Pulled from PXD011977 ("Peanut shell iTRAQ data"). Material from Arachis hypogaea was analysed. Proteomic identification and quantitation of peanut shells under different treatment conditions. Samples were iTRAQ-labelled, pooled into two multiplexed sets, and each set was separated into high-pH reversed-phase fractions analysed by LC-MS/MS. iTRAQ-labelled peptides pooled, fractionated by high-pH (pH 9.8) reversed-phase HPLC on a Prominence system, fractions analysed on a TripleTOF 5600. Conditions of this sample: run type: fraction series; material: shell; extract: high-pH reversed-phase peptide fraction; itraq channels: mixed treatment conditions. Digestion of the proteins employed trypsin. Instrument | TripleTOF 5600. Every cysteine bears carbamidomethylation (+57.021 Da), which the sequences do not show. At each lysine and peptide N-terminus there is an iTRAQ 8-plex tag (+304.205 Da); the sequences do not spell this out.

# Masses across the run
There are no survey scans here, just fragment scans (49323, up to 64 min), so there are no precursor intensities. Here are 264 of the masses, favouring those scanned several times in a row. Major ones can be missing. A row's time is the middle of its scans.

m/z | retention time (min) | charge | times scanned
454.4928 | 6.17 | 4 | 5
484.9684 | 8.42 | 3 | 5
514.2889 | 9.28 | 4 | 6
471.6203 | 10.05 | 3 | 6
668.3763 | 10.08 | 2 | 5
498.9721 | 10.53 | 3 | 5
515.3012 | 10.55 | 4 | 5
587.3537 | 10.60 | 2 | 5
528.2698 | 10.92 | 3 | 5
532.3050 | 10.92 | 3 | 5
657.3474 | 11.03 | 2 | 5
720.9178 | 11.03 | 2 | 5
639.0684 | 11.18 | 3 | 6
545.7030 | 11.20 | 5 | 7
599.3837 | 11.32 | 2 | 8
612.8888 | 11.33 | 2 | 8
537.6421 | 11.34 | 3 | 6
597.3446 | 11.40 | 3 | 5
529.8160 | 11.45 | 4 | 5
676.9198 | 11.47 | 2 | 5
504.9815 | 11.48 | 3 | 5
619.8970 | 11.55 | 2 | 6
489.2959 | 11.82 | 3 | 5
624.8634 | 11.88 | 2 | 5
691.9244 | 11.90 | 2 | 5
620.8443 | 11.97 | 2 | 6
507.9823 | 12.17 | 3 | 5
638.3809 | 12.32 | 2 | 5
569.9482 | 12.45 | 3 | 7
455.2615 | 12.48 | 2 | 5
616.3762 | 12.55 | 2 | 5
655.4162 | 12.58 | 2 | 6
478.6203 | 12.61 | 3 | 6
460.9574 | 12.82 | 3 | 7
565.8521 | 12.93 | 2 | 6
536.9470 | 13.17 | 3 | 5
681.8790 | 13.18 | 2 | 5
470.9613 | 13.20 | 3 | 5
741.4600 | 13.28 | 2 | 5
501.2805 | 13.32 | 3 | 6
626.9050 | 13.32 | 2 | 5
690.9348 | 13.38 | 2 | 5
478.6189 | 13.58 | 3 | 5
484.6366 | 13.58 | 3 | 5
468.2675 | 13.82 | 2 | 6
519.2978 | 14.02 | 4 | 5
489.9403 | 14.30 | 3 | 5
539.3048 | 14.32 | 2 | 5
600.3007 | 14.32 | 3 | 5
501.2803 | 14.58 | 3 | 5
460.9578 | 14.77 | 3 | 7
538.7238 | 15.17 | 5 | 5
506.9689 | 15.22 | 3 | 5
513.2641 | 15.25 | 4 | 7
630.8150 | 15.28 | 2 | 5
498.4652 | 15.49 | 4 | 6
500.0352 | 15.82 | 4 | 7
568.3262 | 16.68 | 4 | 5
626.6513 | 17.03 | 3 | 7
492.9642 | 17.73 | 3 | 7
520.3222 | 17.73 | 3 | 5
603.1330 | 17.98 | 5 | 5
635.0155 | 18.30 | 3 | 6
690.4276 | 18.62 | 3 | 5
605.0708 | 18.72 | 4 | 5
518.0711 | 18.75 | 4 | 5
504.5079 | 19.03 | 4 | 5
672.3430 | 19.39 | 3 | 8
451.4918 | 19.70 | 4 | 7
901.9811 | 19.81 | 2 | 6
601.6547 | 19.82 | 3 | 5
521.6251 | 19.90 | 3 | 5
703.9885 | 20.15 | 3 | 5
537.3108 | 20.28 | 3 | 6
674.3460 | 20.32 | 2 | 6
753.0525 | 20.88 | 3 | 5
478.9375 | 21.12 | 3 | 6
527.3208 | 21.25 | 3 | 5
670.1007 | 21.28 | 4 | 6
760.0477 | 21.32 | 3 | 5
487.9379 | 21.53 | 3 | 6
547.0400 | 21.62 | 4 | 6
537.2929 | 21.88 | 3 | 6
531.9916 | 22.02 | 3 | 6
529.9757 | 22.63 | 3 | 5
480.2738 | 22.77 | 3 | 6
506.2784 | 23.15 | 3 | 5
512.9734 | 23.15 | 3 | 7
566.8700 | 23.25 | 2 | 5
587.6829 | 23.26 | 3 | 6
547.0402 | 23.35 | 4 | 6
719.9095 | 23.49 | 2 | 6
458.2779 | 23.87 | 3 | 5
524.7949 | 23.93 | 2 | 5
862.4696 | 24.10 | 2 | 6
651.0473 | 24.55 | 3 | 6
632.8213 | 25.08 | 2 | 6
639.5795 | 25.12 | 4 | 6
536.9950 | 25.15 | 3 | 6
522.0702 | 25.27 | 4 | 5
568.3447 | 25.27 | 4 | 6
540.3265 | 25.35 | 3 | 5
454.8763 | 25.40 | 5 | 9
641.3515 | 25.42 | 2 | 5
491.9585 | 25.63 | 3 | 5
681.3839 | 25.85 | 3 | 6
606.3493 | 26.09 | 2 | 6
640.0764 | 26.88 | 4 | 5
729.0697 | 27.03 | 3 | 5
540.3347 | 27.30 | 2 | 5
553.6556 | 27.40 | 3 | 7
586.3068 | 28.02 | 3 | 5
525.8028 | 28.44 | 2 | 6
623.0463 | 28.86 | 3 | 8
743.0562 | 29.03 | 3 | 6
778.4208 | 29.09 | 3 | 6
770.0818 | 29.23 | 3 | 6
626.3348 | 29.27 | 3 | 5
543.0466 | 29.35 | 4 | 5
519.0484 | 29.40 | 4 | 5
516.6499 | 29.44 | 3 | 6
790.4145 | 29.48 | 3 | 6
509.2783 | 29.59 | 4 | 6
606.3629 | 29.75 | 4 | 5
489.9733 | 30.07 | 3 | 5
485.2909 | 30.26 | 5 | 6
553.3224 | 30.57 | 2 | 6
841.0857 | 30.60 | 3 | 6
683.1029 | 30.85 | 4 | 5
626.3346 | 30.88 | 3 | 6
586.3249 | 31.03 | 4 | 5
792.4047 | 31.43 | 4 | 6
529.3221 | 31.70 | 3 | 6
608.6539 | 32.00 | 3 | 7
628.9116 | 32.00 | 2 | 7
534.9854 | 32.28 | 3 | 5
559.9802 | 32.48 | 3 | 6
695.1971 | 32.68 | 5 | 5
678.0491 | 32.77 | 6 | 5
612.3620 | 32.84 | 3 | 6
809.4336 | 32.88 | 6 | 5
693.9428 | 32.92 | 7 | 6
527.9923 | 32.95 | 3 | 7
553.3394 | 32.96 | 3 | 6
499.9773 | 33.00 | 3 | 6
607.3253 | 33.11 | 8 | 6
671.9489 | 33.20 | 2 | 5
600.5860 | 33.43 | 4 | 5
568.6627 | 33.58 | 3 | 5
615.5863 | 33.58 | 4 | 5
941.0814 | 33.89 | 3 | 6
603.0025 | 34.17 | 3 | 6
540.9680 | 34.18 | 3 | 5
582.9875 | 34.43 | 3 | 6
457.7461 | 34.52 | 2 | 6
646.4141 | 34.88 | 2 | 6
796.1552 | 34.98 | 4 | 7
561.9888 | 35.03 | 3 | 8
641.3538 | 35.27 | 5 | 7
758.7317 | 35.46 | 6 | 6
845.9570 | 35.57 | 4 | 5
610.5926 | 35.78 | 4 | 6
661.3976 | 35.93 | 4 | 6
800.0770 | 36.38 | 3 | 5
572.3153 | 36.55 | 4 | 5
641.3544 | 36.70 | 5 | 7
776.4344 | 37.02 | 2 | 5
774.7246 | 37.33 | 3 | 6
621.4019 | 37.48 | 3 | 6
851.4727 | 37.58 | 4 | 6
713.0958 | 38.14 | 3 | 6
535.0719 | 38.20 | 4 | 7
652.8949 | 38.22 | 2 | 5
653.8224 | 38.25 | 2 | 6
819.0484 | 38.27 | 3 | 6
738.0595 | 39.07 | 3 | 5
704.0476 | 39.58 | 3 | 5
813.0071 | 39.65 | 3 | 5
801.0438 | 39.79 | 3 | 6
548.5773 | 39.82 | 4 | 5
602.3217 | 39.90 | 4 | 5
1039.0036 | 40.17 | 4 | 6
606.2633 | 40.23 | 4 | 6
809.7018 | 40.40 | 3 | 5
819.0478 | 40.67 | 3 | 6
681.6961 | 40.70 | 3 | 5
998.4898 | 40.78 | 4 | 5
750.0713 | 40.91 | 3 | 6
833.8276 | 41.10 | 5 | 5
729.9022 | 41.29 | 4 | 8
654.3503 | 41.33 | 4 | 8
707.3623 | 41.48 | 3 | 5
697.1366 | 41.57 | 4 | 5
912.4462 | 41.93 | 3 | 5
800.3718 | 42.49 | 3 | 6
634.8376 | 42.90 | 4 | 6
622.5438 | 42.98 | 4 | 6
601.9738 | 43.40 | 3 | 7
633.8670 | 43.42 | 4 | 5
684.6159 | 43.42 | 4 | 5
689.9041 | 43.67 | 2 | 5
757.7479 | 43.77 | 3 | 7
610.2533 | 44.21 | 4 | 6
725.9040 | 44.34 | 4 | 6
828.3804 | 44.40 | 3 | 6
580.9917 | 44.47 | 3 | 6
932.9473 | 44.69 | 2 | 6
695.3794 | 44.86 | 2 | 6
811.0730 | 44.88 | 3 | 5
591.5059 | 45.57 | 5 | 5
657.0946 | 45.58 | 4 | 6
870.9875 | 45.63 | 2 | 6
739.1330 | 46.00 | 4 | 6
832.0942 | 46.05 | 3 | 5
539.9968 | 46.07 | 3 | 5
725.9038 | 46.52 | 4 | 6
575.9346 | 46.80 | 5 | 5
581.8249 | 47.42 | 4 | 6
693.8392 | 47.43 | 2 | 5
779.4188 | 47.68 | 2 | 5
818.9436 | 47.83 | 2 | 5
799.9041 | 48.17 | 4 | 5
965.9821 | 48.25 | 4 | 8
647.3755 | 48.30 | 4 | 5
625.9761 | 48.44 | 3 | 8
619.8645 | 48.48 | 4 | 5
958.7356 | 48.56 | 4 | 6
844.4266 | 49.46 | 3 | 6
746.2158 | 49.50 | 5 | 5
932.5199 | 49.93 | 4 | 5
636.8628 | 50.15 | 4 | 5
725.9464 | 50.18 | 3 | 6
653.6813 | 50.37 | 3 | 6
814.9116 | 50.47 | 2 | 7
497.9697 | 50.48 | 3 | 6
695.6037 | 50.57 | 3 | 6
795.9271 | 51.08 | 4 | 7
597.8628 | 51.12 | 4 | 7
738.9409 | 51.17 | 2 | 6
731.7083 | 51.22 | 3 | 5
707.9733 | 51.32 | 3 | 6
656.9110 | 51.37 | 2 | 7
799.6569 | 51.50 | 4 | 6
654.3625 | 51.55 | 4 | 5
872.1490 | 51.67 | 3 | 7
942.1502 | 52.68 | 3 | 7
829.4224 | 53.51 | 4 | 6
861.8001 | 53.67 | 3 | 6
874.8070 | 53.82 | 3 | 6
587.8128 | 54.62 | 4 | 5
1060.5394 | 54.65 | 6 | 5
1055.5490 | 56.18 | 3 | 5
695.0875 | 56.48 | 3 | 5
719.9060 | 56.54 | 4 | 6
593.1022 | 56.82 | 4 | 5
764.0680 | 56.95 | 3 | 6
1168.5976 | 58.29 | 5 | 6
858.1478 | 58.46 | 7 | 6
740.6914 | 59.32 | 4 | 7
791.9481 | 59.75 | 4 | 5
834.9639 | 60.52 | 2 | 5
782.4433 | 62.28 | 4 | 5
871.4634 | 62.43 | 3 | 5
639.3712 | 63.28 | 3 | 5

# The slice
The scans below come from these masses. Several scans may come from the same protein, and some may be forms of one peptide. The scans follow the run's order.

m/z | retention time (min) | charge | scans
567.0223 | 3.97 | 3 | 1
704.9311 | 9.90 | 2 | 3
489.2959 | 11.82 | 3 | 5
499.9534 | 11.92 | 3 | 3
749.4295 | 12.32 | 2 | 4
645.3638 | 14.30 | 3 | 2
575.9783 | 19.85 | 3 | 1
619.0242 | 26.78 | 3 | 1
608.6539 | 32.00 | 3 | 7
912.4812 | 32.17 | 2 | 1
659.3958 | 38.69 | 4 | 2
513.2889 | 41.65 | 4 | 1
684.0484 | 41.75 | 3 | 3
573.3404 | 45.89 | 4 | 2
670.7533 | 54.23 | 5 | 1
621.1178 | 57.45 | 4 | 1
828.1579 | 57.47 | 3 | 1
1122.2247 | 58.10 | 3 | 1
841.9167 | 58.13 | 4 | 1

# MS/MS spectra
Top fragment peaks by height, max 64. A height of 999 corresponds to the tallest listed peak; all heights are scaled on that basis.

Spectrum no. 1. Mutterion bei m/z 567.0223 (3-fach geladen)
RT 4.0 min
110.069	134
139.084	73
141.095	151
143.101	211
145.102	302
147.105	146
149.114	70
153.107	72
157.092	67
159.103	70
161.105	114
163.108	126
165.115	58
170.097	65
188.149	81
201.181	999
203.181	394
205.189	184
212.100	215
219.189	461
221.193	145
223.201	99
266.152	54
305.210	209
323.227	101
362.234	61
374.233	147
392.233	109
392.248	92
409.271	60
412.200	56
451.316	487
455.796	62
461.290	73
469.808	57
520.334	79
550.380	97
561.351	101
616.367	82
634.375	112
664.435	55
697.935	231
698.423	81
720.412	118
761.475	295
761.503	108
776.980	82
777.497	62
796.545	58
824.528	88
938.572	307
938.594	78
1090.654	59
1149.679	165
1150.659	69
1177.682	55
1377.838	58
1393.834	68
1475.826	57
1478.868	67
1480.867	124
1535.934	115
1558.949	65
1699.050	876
Best candidate: SKNPNVK
Probability: 99%
Fragment matches:
m/z 305.210: tag ion
m/z 392.248: b1
m/z 451.316: y1
m/z 461.290: b3-NH3++
m/z 550.380: y2
m/z 561.351: precursor-NH3+++
m/z 616.367: b6-NH3++
m/z 664.435: y3
m/z 761.475: y4
m/z 796.545: a2
m/z 938.594: b3
m/z 1149.679: b5
m/z 1699.050: precursor

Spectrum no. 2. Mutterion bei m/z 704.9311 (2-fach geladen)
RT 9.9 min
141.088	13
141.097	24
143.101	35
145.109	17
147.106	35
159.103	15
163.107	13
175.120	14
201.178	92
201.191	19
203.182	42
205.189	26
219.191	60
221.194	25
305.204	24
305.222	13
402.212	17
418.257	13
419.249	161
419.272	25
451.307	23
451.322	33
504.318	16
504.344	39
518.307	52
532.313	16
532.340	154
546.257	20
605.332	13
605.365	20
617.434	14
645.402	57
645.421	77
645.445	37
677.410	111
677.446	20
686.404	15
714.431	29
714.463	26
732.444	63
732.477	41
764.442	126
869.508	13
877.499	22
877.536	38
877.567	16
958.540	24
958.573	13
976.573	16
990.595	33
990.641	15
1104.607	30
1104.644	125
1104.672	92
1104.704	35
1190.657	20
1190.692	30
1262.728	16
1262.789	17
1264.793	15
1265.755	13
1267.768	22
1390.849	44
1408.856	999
Best candidate: NLISPEK
Probability: 99%
Fragment matches:
m/z 419.249: b1
m/z 451.322: y1
m/z 504.344: a2
m/z 532.340: b2
m/z 617.434: a3
m/z 645.421: b3
m/z 677.410: y3
m/z 714.431: b4-H2O
m/z 732.444: b4
m/z 764.442: y4
m/z 877.536: y5
m/z 958.540: b6
m/z 990.595: y6
m/z 1408.856: precursor

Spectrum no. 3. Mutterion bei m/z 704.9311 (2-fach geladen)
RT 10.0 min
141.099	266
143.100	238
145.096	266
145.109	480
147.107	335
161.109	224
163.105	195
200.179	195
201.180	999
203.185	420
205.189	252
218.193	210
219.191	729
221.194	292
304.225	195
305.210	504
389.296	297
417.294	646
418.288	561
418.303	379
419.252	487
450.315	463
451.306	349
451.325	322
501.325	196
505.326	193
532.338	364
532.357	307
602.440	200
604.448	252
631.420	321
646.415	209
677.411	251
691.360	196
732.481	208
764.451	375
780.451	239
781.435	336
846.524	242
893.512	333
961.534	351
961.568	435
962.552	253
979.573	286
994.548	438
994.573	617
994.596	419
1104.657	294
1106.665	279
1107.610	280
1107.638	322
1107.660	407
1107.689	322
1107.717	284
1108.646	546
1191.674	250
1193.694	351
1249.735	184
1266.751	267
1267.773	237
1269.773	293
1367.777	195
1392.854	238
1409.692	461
Same precursor as scan 2 and at about the same time. Recurring here: scan 2's b1, b2, y1, y3 and y4.
Best candidate: NLISPEK
Probability: 90%
Fragment matches:
m/z 305.210: tag ion
m/z 419.252: b1
m/z 451.325: y1
m/z 532.338: b2
m/z 677.411: y3
m/z 764.451: y4

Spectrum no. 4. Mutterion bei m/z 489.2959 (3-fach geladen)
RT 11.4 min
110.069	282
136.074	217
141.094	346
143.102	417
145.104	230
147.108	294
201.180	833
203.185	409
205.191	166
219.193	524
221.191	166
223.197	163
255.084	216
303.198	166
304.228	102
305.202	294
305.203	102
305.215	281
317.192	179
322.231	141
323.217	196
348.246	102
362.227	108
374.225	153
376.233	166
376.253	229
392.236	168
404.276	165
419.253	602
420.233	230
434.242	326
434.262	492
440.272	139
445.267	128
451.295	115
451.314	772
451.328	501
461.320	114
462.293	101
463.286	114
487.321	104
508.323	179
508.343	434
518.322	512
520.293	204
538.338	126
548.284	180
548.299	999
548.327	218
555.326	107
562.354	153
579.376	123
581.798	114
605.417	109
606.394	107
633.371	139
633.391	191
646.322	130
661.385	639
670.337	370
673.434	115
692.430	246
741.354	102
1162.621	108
Best candidate: ENLISPGK
Probability: 95%
Fragment matches:
m/z 303.198: y3++
m/z 305.215: tag ion
m/z 434.262: b1
m/z 451.295: y6-NH3++
m/z 451.314: y1
m/z 508.343: y2
m/z 520.293: a2
m/z 548.299: b2
m/z 633.391: a3
m/z 661.385: b3
m/z 692.430: y4

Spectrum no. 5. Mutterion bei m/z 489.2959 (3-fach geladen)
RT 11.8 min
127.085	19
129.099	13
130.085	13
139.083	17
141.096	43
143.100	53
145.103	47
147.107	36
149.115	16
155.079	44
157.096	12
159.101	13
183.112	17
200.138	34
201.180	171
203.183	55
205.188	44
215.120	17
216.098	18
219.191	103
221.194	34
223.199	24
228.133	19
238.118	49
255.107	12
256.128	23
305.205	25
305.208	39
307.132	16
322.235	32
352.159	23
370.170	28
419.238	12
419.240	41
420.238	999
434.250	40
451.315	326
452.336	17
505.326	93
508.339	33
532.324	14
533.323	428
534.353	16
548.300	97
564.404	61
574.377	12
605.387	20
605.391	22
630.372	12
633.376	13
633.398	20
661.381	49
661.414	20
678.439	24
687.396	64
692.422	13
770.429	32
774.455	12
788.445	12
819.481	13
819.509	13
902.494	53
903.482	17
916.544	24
Best candidate: DLPGTNIK
Probability: 99%
Fragment matches:
m/z 200.138: int. NI-CO
m/z 216.098: int. TN
m/z 228.133: int. NI
m/z 238.118: int. PGT-H2O
m/z 256.128: int. PGT
m/z 370.170: int. PGTN
m/z 420.238: b1
m/z 451.315: y1
m/z 505.326: a2
m/z 533.323: b2
m/z 564.404: y2
m/z 630.372: b3
m/z 661.414: y3-NH3
m/z 678.439: y3
m/z 687.396: b4
m/z 770.429: b5-H2O
m/z 788.445: b5
m/z 819.481: y5-NH3
m/z 902.494: b6
m/z 916.544: y6-NH3

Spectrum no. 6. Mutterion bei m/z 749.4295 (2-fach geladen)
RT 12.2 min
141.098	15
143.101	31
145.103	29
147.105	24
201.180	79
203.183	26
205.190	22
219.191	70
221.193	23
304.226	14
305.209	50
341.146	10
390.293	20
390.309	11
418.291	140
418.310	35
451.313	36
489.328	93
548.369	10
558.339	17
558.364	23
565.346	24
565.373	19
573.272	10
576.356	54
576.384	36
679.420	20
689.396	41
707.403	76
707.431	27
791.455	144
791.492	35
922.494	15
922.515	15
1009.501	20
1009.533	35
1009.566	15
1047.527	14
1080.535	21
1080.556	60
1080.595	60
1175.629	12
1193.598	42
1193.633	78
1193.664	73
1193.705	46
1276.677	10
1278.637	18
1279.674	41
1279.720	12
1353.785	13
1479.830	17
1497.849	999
Best candidate: LASMPENK
Probability: 99%
Fragment matches:
m/z 305.209: tag ion
m/z 390.309: a1
m/z 418.291: b1
m/z 451.313: y1
m/z 489.328: b2
m/z 548.369: a3
m/z 558.364: b3-H2O
m/z 565.346: y2
m/z 576.356: b3
m/z 689.396: b4-H2O
m/z 707.403: b4
m/z 791.455: y4
m/z 922.494: y5
m/z 1009.533: y6
m/z 1047.527: b7
m/z 1080.556: y7
m/z 1497.849: precursor

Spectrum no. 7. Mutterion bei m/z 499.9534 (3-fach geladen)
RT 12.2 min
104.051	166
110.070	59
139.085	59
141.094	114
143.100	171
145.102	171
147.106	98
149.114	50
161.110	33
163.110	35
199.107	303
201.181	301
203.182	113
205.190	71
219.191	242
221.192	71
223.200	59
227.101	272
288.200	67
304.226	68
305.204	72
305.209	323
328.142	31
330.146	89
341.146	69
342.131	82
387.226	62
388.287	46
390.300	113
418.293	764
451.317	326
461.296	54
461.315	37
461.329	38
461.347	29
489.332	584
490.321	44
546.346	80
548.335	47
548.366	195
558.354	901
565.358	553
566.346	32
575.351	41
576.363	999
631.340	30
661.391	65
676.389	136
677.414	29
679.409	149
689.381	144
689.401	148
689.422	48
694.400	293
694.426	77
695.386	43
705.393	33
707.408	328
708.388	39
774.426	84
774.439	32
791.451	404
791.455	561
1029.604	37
Same neutral mass as scan 6, at another charge and at about the same time. The peaks in common include scan 6's b1, b2, b3, b4, y1, y2 and y4.
Best candidate: LASMPENK
Probability: 99%
Fragment matches:
m/z 104.051: immonium M
m/z 199.107: int. PE-CO
m/z 227.101: int. PE
m/z 305.209: tag ion
m/z 341.146: int. PEN
m/z 387.226: y4-H2O++
m/z 390.300: a1
m/z 418.293: b1
m/z 451.317: y1
m/z 489.332: b2
m/z 548.335: y2-NH3
m/z 548.366: a3
m/z 558.354: b3-H2O
m/z 565.358: y2
m/z 576.363: b3
m/z 676.389: y3-H2O
m/z 679.409: a4
m/z 694.400: y3
m/z 707.408: b4
m/z 774.426: y4-NH3
m/z 791.455: y4

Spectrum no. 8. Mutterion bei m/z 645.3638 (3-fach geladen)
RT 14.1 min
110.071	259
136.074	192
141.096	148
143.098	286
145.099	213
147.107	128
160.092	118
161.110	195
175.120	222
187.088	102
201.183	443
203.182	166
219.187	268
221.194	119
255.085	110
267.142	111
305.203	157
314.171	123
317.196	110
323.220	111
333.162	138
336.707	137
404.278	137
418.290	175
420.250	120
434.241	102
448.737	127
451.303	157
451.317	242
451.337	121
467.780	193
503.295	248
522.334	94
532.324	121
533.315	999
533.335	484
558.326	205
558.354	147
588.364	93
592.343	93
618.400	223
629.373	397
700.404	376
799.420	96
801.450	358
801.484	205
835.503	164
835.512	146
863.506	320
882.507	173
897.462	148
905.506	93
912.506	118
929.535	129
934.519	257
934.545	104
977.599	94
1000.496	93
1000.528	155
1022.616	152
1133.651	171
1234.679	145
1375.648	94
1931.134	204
Best candidate: RGTPFAAQTAAGNVIR
Probability: 99%
Fragment matches:
m/z 175.120: y1
m/z 467.780: b6++
m/z 503.295: b7++
m/z 558.326: y5
m/z 629.373: y6
m/z 700.404: y7
m/z 801.450: y8
m/z 835.512: a5
m/z 863.506: b5
m/z 912.506: y9-NH3
m/z 934.545: b6
m/z 1133.651: b8
m/z 1234.679: b9

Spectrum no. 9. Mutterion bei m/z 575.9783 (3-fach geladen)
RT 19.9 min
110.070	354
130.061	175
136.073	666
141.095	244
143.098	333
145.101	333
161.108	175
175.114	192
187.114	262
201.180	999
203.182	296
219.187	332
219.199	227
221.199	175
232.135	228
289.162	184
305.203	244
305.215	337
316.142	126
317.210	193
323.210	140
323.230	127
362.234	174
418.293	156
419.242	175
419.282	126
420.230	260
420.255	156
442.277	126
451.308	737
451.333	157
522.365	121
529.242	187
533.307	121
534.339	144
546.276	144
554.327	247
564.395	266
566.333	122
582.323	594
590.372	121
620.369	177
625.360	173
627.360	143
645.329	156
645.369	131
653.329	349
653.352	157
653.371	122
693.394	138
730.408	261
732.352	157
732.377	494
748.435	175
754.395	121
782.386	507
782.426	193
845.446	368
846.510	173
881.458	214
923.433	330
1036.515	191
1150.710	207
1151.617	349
Best candidate: GGYAEVLSVQENR
Probability: 99%
Fragment matches:
m/z 136.073: immonium Y
m/z 289.162: y2
m/z 362.234: b1
m/z 529.242: y4-NH3
m/z 554.327: a3
m/z 582.323: b3
m/z 625.360: a4
m/z 645.329: y5
m/z 653.352: b4
m/z 732.352: y6
m/z 782.386: b5
m/z 845.446: y7
m/z 881.458: b6

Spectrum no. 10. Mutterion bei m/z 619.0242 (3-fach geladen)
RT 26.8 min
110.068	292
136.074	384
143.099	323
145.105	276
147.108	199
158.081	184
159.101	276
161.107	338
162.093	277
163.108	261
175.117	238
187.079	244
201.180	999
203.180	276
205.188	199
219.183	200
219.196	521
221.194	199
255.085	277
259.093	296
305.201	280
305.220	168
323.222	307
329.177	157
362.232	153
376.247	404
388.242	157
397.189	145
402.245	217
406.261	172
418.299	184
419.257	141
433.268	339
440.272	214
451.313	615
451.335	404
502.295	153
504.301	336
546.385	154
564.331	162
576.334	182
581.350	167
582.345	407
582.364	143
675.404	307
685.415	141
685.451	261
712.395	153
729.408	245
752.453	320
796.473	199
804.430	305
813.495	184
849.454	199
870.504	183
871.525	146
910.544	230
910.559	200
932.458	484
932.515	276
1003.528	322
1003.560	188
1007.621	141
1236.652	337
Best candidate: QLEEQAVAVMK as its M+1 isotope
Probability: 99%
Fragment matches:
m/z 433.268: b1
m/z 451.313: y1
m/z 582.364: y2
m/z 675.404: b3
m/z 752.453: y4
m/z 804.430: b4
m/z 932.515: b5
m/z 1003.528: b6

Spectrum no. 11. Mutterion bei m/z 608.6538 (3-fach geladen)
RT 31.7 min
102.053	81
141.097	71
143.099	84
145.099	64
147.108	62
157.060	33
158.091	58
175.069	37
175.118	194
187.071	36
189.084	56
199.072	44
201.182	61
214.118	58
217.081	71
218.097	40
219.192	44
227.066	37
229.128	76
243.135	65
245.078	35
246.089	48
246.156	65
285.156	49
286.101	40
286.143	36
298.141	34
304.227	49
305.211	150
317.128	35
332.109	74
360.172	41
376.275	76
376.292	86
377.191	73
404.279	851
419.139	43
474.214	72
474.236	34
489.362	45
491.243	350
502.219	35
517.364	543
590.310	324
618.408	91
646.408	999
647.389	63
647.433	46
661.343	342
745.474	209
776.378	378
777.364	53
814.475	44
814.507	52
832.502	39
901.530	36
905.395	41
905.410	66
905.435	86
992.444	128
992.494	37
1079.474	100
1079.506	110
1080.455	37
Best candidate: VLEVSSEDAVNMAR
Probability: 99%
Fragment matches:
m/z 102.053: immonium E
m/z 157.060: int. SS-H2O
m/z 158.091: y1-NH3
m/z 175.069: int. SS
m/z 175.118: y1
m/z 187.071: int. DA
m/z 199.072: int. SE-H2O
m/z 214.118: int. VN
m/z 217.081: int. SE
m/z 218.097: int. NM-CO
m/z 227.066: int. ED-H2O
m/z 229.128: y2-NH3
m/z 243.135: int. LE
m/z 245.078: int. ED
m/z 246.089: int. NM
m/z 246.156: y2
m/z 285.156: int. AVN
m/z 305.211: tag ion
m/z 317.128: int. NMA
m/z 332.109: int. SED
m/z 360.172: y3-NH3
m/z 377.191: y3
m/z 404.279: b1
m/z 419.139: int. SSED
m/z 474.214: y4-NH3
m/z 489.362: a2
m/z 491.243: y4
m/z 517.364: b2
m/z 590.310: y5
m/z 618.408: a3
m/z 646.408: b3
m/z 661.343: y6
m/z 745.474: b4
m/z 776.378: y7
m/z 832.502: b5
m/z 901.530: b6-H2O
m/z 905.410: y8
m/z 992.444: y9
m/z 1079.474: y10

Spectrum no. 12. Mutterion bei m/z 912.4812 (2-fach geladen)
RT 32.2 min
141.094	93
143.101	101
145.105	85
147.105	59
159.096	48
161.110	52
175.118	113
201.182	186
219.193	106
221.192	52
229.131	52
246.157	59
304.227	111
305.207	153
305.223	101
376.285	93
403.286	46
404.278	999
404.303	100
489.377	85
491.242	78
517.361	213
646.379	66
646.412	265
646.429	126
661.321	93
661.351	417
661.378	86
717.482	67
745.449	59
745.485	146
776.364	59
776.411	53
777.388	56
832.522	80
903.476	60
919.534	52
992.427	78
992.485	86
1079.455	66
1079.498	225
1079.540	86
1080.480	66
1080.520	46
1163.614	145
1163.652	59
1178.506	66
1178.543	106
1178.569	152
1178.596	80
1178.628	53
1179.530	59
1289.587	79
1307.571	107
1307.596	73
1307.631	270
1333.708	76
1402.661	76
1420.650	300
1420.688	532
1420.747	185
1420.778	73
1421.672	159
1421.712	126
The same neutral mass as scan 11, at another charge and at about the same time. Shared peaks include that scan's b4, b5, y1, y2, y4, y6, y7 and y10.
Best candidate: VLEVSSEDAVNMAR
Probability: 99%
Fragment matches:
m/z 175.118: y1
m/z 229.131: y2-NH3
m/z 246.157: y2
m/z 376.285: a1
m/z 404.278: b1
m/z 489.377: a2
m/z 491.242: y4
m/z 517.361: b2
m/z 646.412: b3
m/z 661.351: y6
m/z 717.482: a4
m/z 745.485: b4
m/z 776.364: y7
m/z 832.522: b5
m/z 903.476: precursor-H2O++
m/z 919.534: b6
m/z 1079.498: y10
m/z 1163.614: b8
m/z 1178.543: y11
m/z 1289.587: y12-H2O
m/z 1307.596: y12
m/z 1333.708: b10
m/z 1402.661: y13-H2O
m/z 1420.688: y13

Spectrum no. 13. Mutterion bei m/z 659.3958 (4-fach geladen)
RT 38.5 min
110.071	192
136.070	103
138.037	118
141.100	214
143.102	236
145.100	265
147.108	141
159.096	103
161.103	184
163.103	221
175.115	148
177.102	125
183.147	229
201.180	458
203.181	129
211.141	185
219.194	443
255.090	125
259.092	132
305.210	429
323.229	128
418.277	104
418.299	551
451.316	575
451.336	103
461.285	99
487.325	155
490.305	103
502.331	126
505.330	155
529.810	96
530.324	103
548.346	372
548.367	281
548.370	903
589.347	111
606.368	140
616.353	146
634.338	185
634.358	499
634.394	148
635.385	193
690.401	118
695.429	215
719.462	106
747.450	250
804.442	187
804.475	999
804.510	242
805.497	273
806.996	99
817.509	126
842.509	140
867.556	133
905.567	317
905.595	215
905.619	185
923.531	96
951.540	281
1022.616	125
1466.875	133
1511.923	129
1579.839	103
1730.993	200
Best candidate: LSELGFATSSKPIFPK
Probability: 99%
Fragment matches:
m/z 305.210: tag ion
m/z 418.299: b1
m/z 451.316: y1
m/z 487.325: b2-H2O
m/z 505.330: b2
m/z 548.370: y2
m/z 606.368: a3
m/z 616.353: b3-H2O
m/z 634.358: b3
m/z 695.429: y3
m/z 747.450: b4
m/z 804.475: b5
m/z 806.996: y9++
m/z 842.509: y10++
m/z 905.567: y5
m/z 951.540: b6
m/z 1511.923: y8

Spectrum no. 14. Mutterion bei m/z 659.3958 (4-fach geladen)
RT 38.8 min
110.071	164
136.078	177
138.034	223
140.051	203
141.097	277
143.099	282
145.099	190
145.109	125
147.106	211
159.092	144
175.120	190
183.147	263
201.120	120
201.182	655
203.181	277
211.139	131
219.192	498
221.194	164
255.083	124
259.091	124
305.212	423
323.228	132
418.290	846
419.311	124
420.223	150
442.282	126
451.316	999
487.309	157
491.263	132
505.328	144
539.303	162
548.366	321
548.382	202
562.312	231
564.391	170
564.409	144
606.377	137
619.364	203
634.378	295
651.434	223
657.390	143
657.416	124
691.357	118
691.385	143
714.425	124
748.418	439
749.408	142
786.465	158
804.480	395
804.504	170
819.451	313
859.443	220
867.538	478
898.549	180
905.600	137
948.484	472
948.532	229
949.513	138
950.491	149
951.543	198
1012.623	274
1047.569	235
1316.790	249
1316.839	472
Same precursor as scan 13 and at about the same time. Recurring here: scan 13's b1, b2, b5, b6, y1 and y2.
Best candidate: LSELGFATSSKPIFPK
Probability: 90%
Fragment matches:
m/z 305.212: tag ion
m/z 418.290: b1
m/z 451.316: y1
m/z 487.309: b2-H2O
m/z 505.328: b2
m/z 548.366: y2
m/z 606.377: a3
m/z 634.378: b3
m/z 786.465: b5-H2O
m/z 804.480: b5
m/z 951.543: b6

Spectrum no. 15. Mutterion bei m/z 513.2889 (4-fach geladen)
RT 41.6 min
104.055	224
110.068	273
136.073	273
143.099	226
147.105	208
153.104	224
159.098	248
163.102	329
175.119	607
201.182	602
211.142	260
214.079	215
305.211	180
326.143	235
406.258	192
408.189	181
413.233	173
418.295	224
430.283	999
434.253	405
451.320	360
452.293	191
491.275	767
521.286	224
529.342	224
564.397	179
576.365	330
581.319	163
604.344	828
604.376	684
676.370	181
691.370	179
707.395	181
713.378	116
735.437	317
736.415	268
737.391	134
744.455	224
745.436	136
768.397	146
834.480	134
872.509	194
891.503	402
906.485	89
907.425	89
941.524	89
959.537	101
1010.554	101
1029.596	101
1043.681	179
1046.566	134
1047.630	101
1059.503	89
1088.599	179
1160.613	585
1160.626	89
Best candidate: EGLMVGISSGANTVAALR
Probability: 99%
Fragment matches:
m/z 104.055: immonium M
m/z 175.119: y1
m/z 406.258: a1
m/z 430.283: y4
m/z 434.253: b1
m/z 491.275: b2
m/z 529.342: y5
m/z 576.365: a3
m/z 604.376: b3
m/z 744.455: y7
m/z 834.480: b5
m/z 872.509: y9
m/z 891.503: b6
m/z 941.524: y10-H2O
m/z 959.537: y10
m/z 1046.566: y11
m/z 1160.626: b9-H2O

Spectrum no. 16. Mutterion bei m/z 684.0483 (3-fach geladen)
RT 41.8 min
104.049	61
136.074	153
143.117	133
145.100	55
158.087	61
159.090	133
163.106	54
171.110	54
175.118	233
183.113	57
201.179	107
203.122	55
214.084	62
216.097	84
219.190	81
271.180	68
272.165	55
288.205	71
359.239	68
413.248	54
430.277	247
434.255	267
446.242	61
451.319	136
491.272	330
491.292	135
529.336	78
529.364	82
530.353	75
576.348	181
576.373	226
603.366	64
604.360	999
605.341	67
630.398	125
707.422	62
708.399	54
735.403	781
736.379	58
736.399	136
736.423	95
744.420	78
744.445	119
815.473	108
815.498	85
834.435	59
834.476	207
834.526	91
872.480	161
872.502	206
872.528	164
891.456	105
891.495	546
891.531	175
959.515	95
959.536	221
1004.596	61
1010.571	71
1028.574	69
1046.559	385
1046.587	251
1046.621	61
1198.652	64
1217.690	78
The same neutral mass as scan 15, in a different charge state and at about the same time. Shared peaks include that scan's b6, y1, y4, y5, y7, y9, y10 and y11.
Best candidate: EGLMVGISSGANTVAALR
Probability: 99%
Fragment matches:
m/z 175.118: y1
m/z 216.097: int. NT
m/z 271.180: y2-NH3
m/z 288.205: y2
m/z 359.239: y3
m/z 413.248: y4-NH3
m/z 430.277: y4
m/z 434.255: b1
m/z 491.272: b2
m/z 529.336: y5
m/z 576.373: a3
m/z 604.360: b3
m/z 630.398: y6
m/z 735.403: b4
m/z 736.399: b4 13C
m/z 744.445: y7
m/z 815.473: y8
m/z 834.476: b5
m/z 872.502: y9
m/z 891.495: b6
m/z 959.536: y10
m/z 1046.559: y11
m/z 1198.652: y13-H2O

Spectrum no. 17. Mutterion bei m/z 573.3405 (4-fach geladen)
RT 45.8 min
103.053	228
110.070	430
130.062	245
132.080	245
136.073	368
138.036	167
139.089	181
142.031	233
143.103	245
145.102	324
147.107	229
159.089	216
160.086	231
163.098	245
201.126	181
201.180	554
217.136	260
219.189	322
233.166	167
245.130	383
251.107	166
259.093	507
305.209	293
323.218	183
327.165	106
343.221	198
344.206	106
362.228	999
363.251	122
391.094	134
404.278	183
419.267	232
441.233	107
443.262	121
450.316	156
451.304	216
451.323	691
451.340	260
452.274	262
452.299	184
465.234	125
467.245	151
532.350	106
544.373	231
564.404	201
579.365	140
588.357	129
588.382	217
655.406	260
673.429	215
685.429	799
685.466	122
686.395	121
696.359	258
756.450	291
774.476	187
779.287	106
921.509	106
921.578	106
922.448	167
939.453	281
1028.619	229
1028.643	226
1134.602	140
Best candidate: GPITTFIVEPFVPHK
Probability: 99%
Fragment matches:
m/z 110.070: immonium H
m/z 343.221: y3++
m/z 362.228: b1
m/z 451.323: y1
m/z 544.373: a3
m/z 588.382: y2
m/z 655.406: b4-H2O
m/z 673.429: b4
m/z 685.429: y3
m/z 756.450: b5-H2O
m/z 774.476: b5
m/z 1028.619: y6

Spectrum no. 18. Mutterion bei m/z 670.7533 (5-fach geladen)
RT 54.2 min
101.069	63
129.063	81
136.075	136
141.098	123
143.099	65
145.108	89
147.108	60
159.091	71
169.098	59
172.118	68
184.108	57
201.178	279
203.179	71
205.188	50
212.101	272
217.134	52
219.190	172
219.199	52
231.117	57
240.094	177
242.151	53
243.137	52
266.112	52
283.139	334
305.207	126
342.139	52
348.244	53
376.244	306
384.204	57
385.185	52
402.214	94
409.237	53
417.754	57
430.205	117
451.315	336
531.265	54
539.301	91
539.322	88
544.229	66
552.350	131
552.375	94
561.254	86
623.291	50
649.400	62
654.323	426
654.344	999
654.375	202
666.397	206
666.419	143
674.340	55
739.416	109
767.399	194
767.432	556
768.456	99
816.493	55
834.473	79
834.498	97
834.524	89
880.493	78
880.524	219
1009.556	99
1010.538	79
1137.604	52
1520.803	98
Best candidate: AYDLLEQTPNAFMLQQFSNPANTK
Probability: 99%
Fragment matches:
m/z 136.075: immonium Y
m/z 376.244: b1
m/z 409.237: y5-NH3++
m/z 417.754: y5++
m/z 451.315: y1
m/z 539.322: b2
m/z 552.375: y2
m/z 561.254: int. PNAFM
m/z 654.344: b3
m/z 666.419: y3
m/z 674.340: int. PNAFML
m/z 767.432: b4
m/z 816.493: y5-H2O
m/z 834.498: y5
m/z 880.493: b5
m/z 1009.556: b6
m/z 1137.604: b7
m/z 1520.803: b11

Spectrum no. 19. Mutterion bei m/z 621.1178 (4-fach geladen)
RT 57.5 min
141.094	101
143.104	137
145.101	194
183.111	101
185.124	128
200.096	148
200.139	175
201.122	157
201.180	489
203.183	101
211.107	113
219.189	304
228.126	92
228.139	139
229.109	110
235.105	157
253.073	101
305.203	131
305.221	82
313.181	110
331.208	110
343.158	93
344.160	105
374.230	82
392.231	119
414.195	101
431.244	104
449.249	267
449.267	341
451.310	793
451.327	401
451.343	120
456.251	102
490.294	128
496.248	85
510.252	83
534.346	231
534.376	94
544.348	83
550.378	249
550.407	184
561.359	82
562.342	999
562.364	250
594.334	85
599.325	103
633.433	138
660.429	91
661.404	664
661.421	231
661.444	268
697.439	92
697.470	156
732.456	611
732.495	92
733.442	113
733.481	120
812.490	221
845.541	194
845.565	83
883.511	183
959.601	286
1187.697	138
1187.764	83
Best candidate: SGLVALNLDIAQVADFVK
Probability: 99%
Fragment matches:
m/z 449.267: b2
m/z 451.310: y1
m/z 534.346: a3
m/z 544.348: b3-H2O
m/z 550.378: y2
m/z 562.342: b3
m/z 661.421: b4
m/z 732.456: b5
m/z 812.490: y4
m/z 845.541: b6
m/z 883.511: y5
m/z 959.601: b7
m/z 1187.697: b9

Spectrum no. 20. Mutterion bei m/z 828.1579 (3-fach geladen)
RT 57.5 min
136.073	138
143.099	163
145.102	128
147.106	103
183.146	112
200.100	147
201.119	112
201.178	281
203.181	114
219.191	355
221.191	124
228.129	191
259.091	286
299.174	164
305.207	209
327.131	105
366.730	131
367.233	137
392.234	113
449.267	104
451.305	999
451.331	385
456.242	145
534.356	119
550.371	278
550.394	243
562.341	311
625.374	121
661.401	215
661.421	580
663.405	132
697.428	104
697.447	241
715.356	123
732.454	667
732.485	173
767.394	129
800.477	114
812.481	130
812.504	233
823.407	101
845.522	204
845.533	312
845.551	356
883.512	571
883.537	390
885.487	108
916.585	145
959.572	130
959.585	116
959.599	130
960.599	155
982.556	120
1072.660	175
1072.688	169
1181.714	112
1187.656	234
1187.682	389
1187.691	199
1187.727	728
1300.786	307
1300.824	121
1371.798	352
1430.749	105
Best candidate: SGLVALNLDIAQVADFVK as its M+1 isotope
Probability: 95%
Fragment matches:
m/z 449.267: b2
m/z 456.242: int. LNLD
m/z 534.356: a3
m/z 550.394: y2
m/z 562.341: b3
m/z 661.421: b4
m/z 697.447: y3
m/z 732.454: b5
m/z 812.481: y4
m/z 845.533: b6
m/z 883.512: y5
m/z 959.585: b7
m/z 1072.660: b8
m/z 1187.691: b9
m/z 1300.786: b10
m/z 1371.798: b11

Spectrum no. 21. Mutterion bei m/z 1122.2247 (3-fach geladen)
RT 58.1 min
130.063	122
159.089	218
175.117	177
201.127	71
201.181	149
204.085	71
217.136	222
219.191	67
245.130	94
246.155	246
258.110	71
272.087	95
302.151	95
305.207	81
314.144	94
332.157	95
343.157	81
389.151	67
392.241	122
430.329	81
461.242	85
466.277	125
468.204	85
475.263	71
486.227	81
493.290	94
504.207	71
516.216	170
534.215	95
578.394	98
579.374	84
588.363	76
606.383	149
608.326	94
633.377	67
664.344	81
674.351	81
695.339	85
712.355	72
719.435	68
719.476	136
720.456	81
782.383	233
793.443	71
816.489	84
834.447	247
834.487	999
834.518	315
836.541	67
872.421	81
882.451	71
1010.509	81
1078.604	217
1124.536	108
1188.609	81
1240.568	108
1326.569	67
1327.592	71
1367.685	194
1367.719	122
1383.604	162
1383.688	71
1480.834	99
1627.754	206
Best candidate: STLLDPFSSDIWAPFGSN(deam)NEVSSFTNAR
Probability: 80%
Lower-ranked matches: STLLDPFSSDIWAPFGSNNEVSSFTNAR as its M+1 isotope, 10%; STLLDPFSSDIWAPFGSNN(deam)EVSSFTNAR, 5%
Fragment matches (first sequence):
m/z 159.089: immonium W
m/z 175.117: y1
m/z 246.155: y2
m/z 302.151: int. PFG
m/z 332.157: int. PFS
m/z 343.157: int. NEV
m/z 392.241: b1
m/z 461.242: y4
m/z 493.290: b2
m/z 504.207: int. PFGSN(deam)
m/z 534.215: int. PFSSD
m/z 588.363: b3-H2O
m/z 606.383: b3
m/z 608.326: y5
m/z 695.339: y6
m/z 782.383: y7
m/z 816.489: b5-H2O
m/z 834.487: b5
m/z 1010.509: y9
m/z 1078.604: b7
m/z 1124.536: y10
m/z 1326.569: y12
m/z 1367.685: b10
m/z 1383.604: y13
m/z 1627.754: y15

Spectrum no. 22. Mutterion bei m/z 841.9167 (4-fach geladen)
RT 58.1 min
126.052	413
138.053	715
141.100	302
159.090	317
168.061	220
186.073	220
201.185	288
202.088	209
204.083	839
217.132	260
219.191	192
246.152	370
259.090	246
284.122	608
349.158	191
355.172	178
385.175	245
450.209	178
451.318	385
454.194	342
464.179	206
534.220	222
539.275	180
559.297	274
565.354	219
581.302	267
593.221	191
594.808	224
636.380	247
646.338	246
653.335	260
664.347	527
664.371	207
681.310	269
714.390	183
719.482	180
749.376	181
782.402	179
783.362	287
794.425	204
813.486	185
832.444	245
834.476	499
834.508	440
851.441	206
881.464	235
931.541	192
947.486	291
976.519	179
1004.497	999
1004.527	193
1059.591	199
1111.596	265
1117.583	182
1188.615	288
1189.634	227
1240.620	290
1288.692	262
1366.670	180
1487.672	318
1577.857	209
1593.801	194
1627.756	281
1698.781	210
Best candidate: STLLDPFSSDIWAPFGSNNEVSSFTN(deam)AR
Probability: 25%
Lower-ranked matches: anything else, 75%
Fragment matches:
m/z 159.090: immonium W
m/z 246.152: y2
m/z 783.362: y7
m/z 834.476: b5
m/z 931.541: b6
m/z 1627.756: y15
m/z 1698.781: y16

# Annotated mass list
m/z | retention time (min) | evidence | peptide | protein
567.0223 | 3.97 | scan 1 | SKNPNVK | Cysteine synthase (A0A444ZMJ6)
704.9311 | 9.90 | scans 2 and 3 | NLISPEK | Cysteine synthase (A0A444ZMJ6)
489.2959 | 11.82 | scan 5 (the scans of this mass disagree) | DLPGTNIK | Cysteine synthase (A0A444ZMJ6)
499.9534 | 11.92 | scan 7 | LASMPENK | Cysteine synthase (A0A444ZMJ6)
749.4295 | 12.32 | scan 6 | LASMPENK | Cysteine synthase (A0A444ZMJ6)
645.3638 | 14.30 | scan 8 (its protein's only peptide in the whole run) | RGTPFAAQTAAGNVIR | rps11 (rests on one peptide)
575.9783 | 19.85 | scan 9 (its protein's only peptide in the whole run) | GGYAEVLSVQENR | MalT-like TPR region domain-containing protein (A0A444ZNK0) (rests on one peptide)
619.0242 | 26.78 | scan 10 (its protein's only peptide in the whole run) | QLEEQAVAVMK as its M+1 isotope | ATP synthase subunit b (A0A445C0Y5) (rests on one peptide)
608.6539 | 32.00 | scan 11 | VLEVSSEDAVNMAR | Cysteine synthase (A0A444ZMJ6)
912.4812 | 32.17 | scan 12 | VLEVSSEDAVNMAR | Cysteine synthase (A0A444ZMJ6)
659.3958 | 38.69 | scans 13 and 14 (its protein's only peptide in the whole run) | LSELGFATSSKPIFPK | L-ascorbate peroxidase (A0A445A8F3) (rests on one peptide)
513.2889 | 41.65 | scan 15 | EGLMVGISSGANTVAALR | Cysteine synthase (A0A444ZMJ6)
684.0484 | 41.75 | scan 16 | EGLMVGISSGANTVAALR | Cysteine synthase (A0A444ZMJ6)
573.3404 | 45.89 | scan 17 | GPITTFIVEPFVPHK | ATP citrate synthase (A0A445D8E6)
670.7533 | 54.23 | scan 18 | AYDLLEQTPNAFMLQQFSNPANTK | Cysteine synthase (A0A444ZMJ6)
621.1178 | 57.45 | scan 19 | SGLVALNLDIAQVADFVK | a variant or close relative of ATP citrate synthase (A0A445D8E6)
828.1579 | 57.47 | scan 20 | SGLVALNLDIAQVADFVK as its M+1 isotope | a variant or close relative of ATP citrate synthase (A0A445D8E6)
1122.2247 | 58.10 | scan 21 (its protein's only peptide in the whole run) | STLLDPFSSDIWAPFGSN(deam)NEVSSFTNAR (modification uncertain) | SHSP domain-containing protein (A0A445AJS6) (rests on one peptide)
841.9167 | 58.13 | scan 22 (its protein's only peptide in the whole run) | STLLDPFSSDIWAPFGSNNEVSSFTN(deam)AR (only a guess) | SHSP domain-containing protein (A0A445AJS6), if the peptide is right (rests on one peptide)

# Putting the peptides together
- Scans 1, 2, 3, 4, 5, 6, 7, 11, 12, 15, 16 and 18: 8 peptides of Cysteine synthase (Ahy_B04g072149, A0A444ZMJ6) or of its close relatives.
- Scans 17, 19 and 20: 2 peptides of ATP citrate synthase (Ahy_A05g025243, A0A445D8E6) or of its close relatives.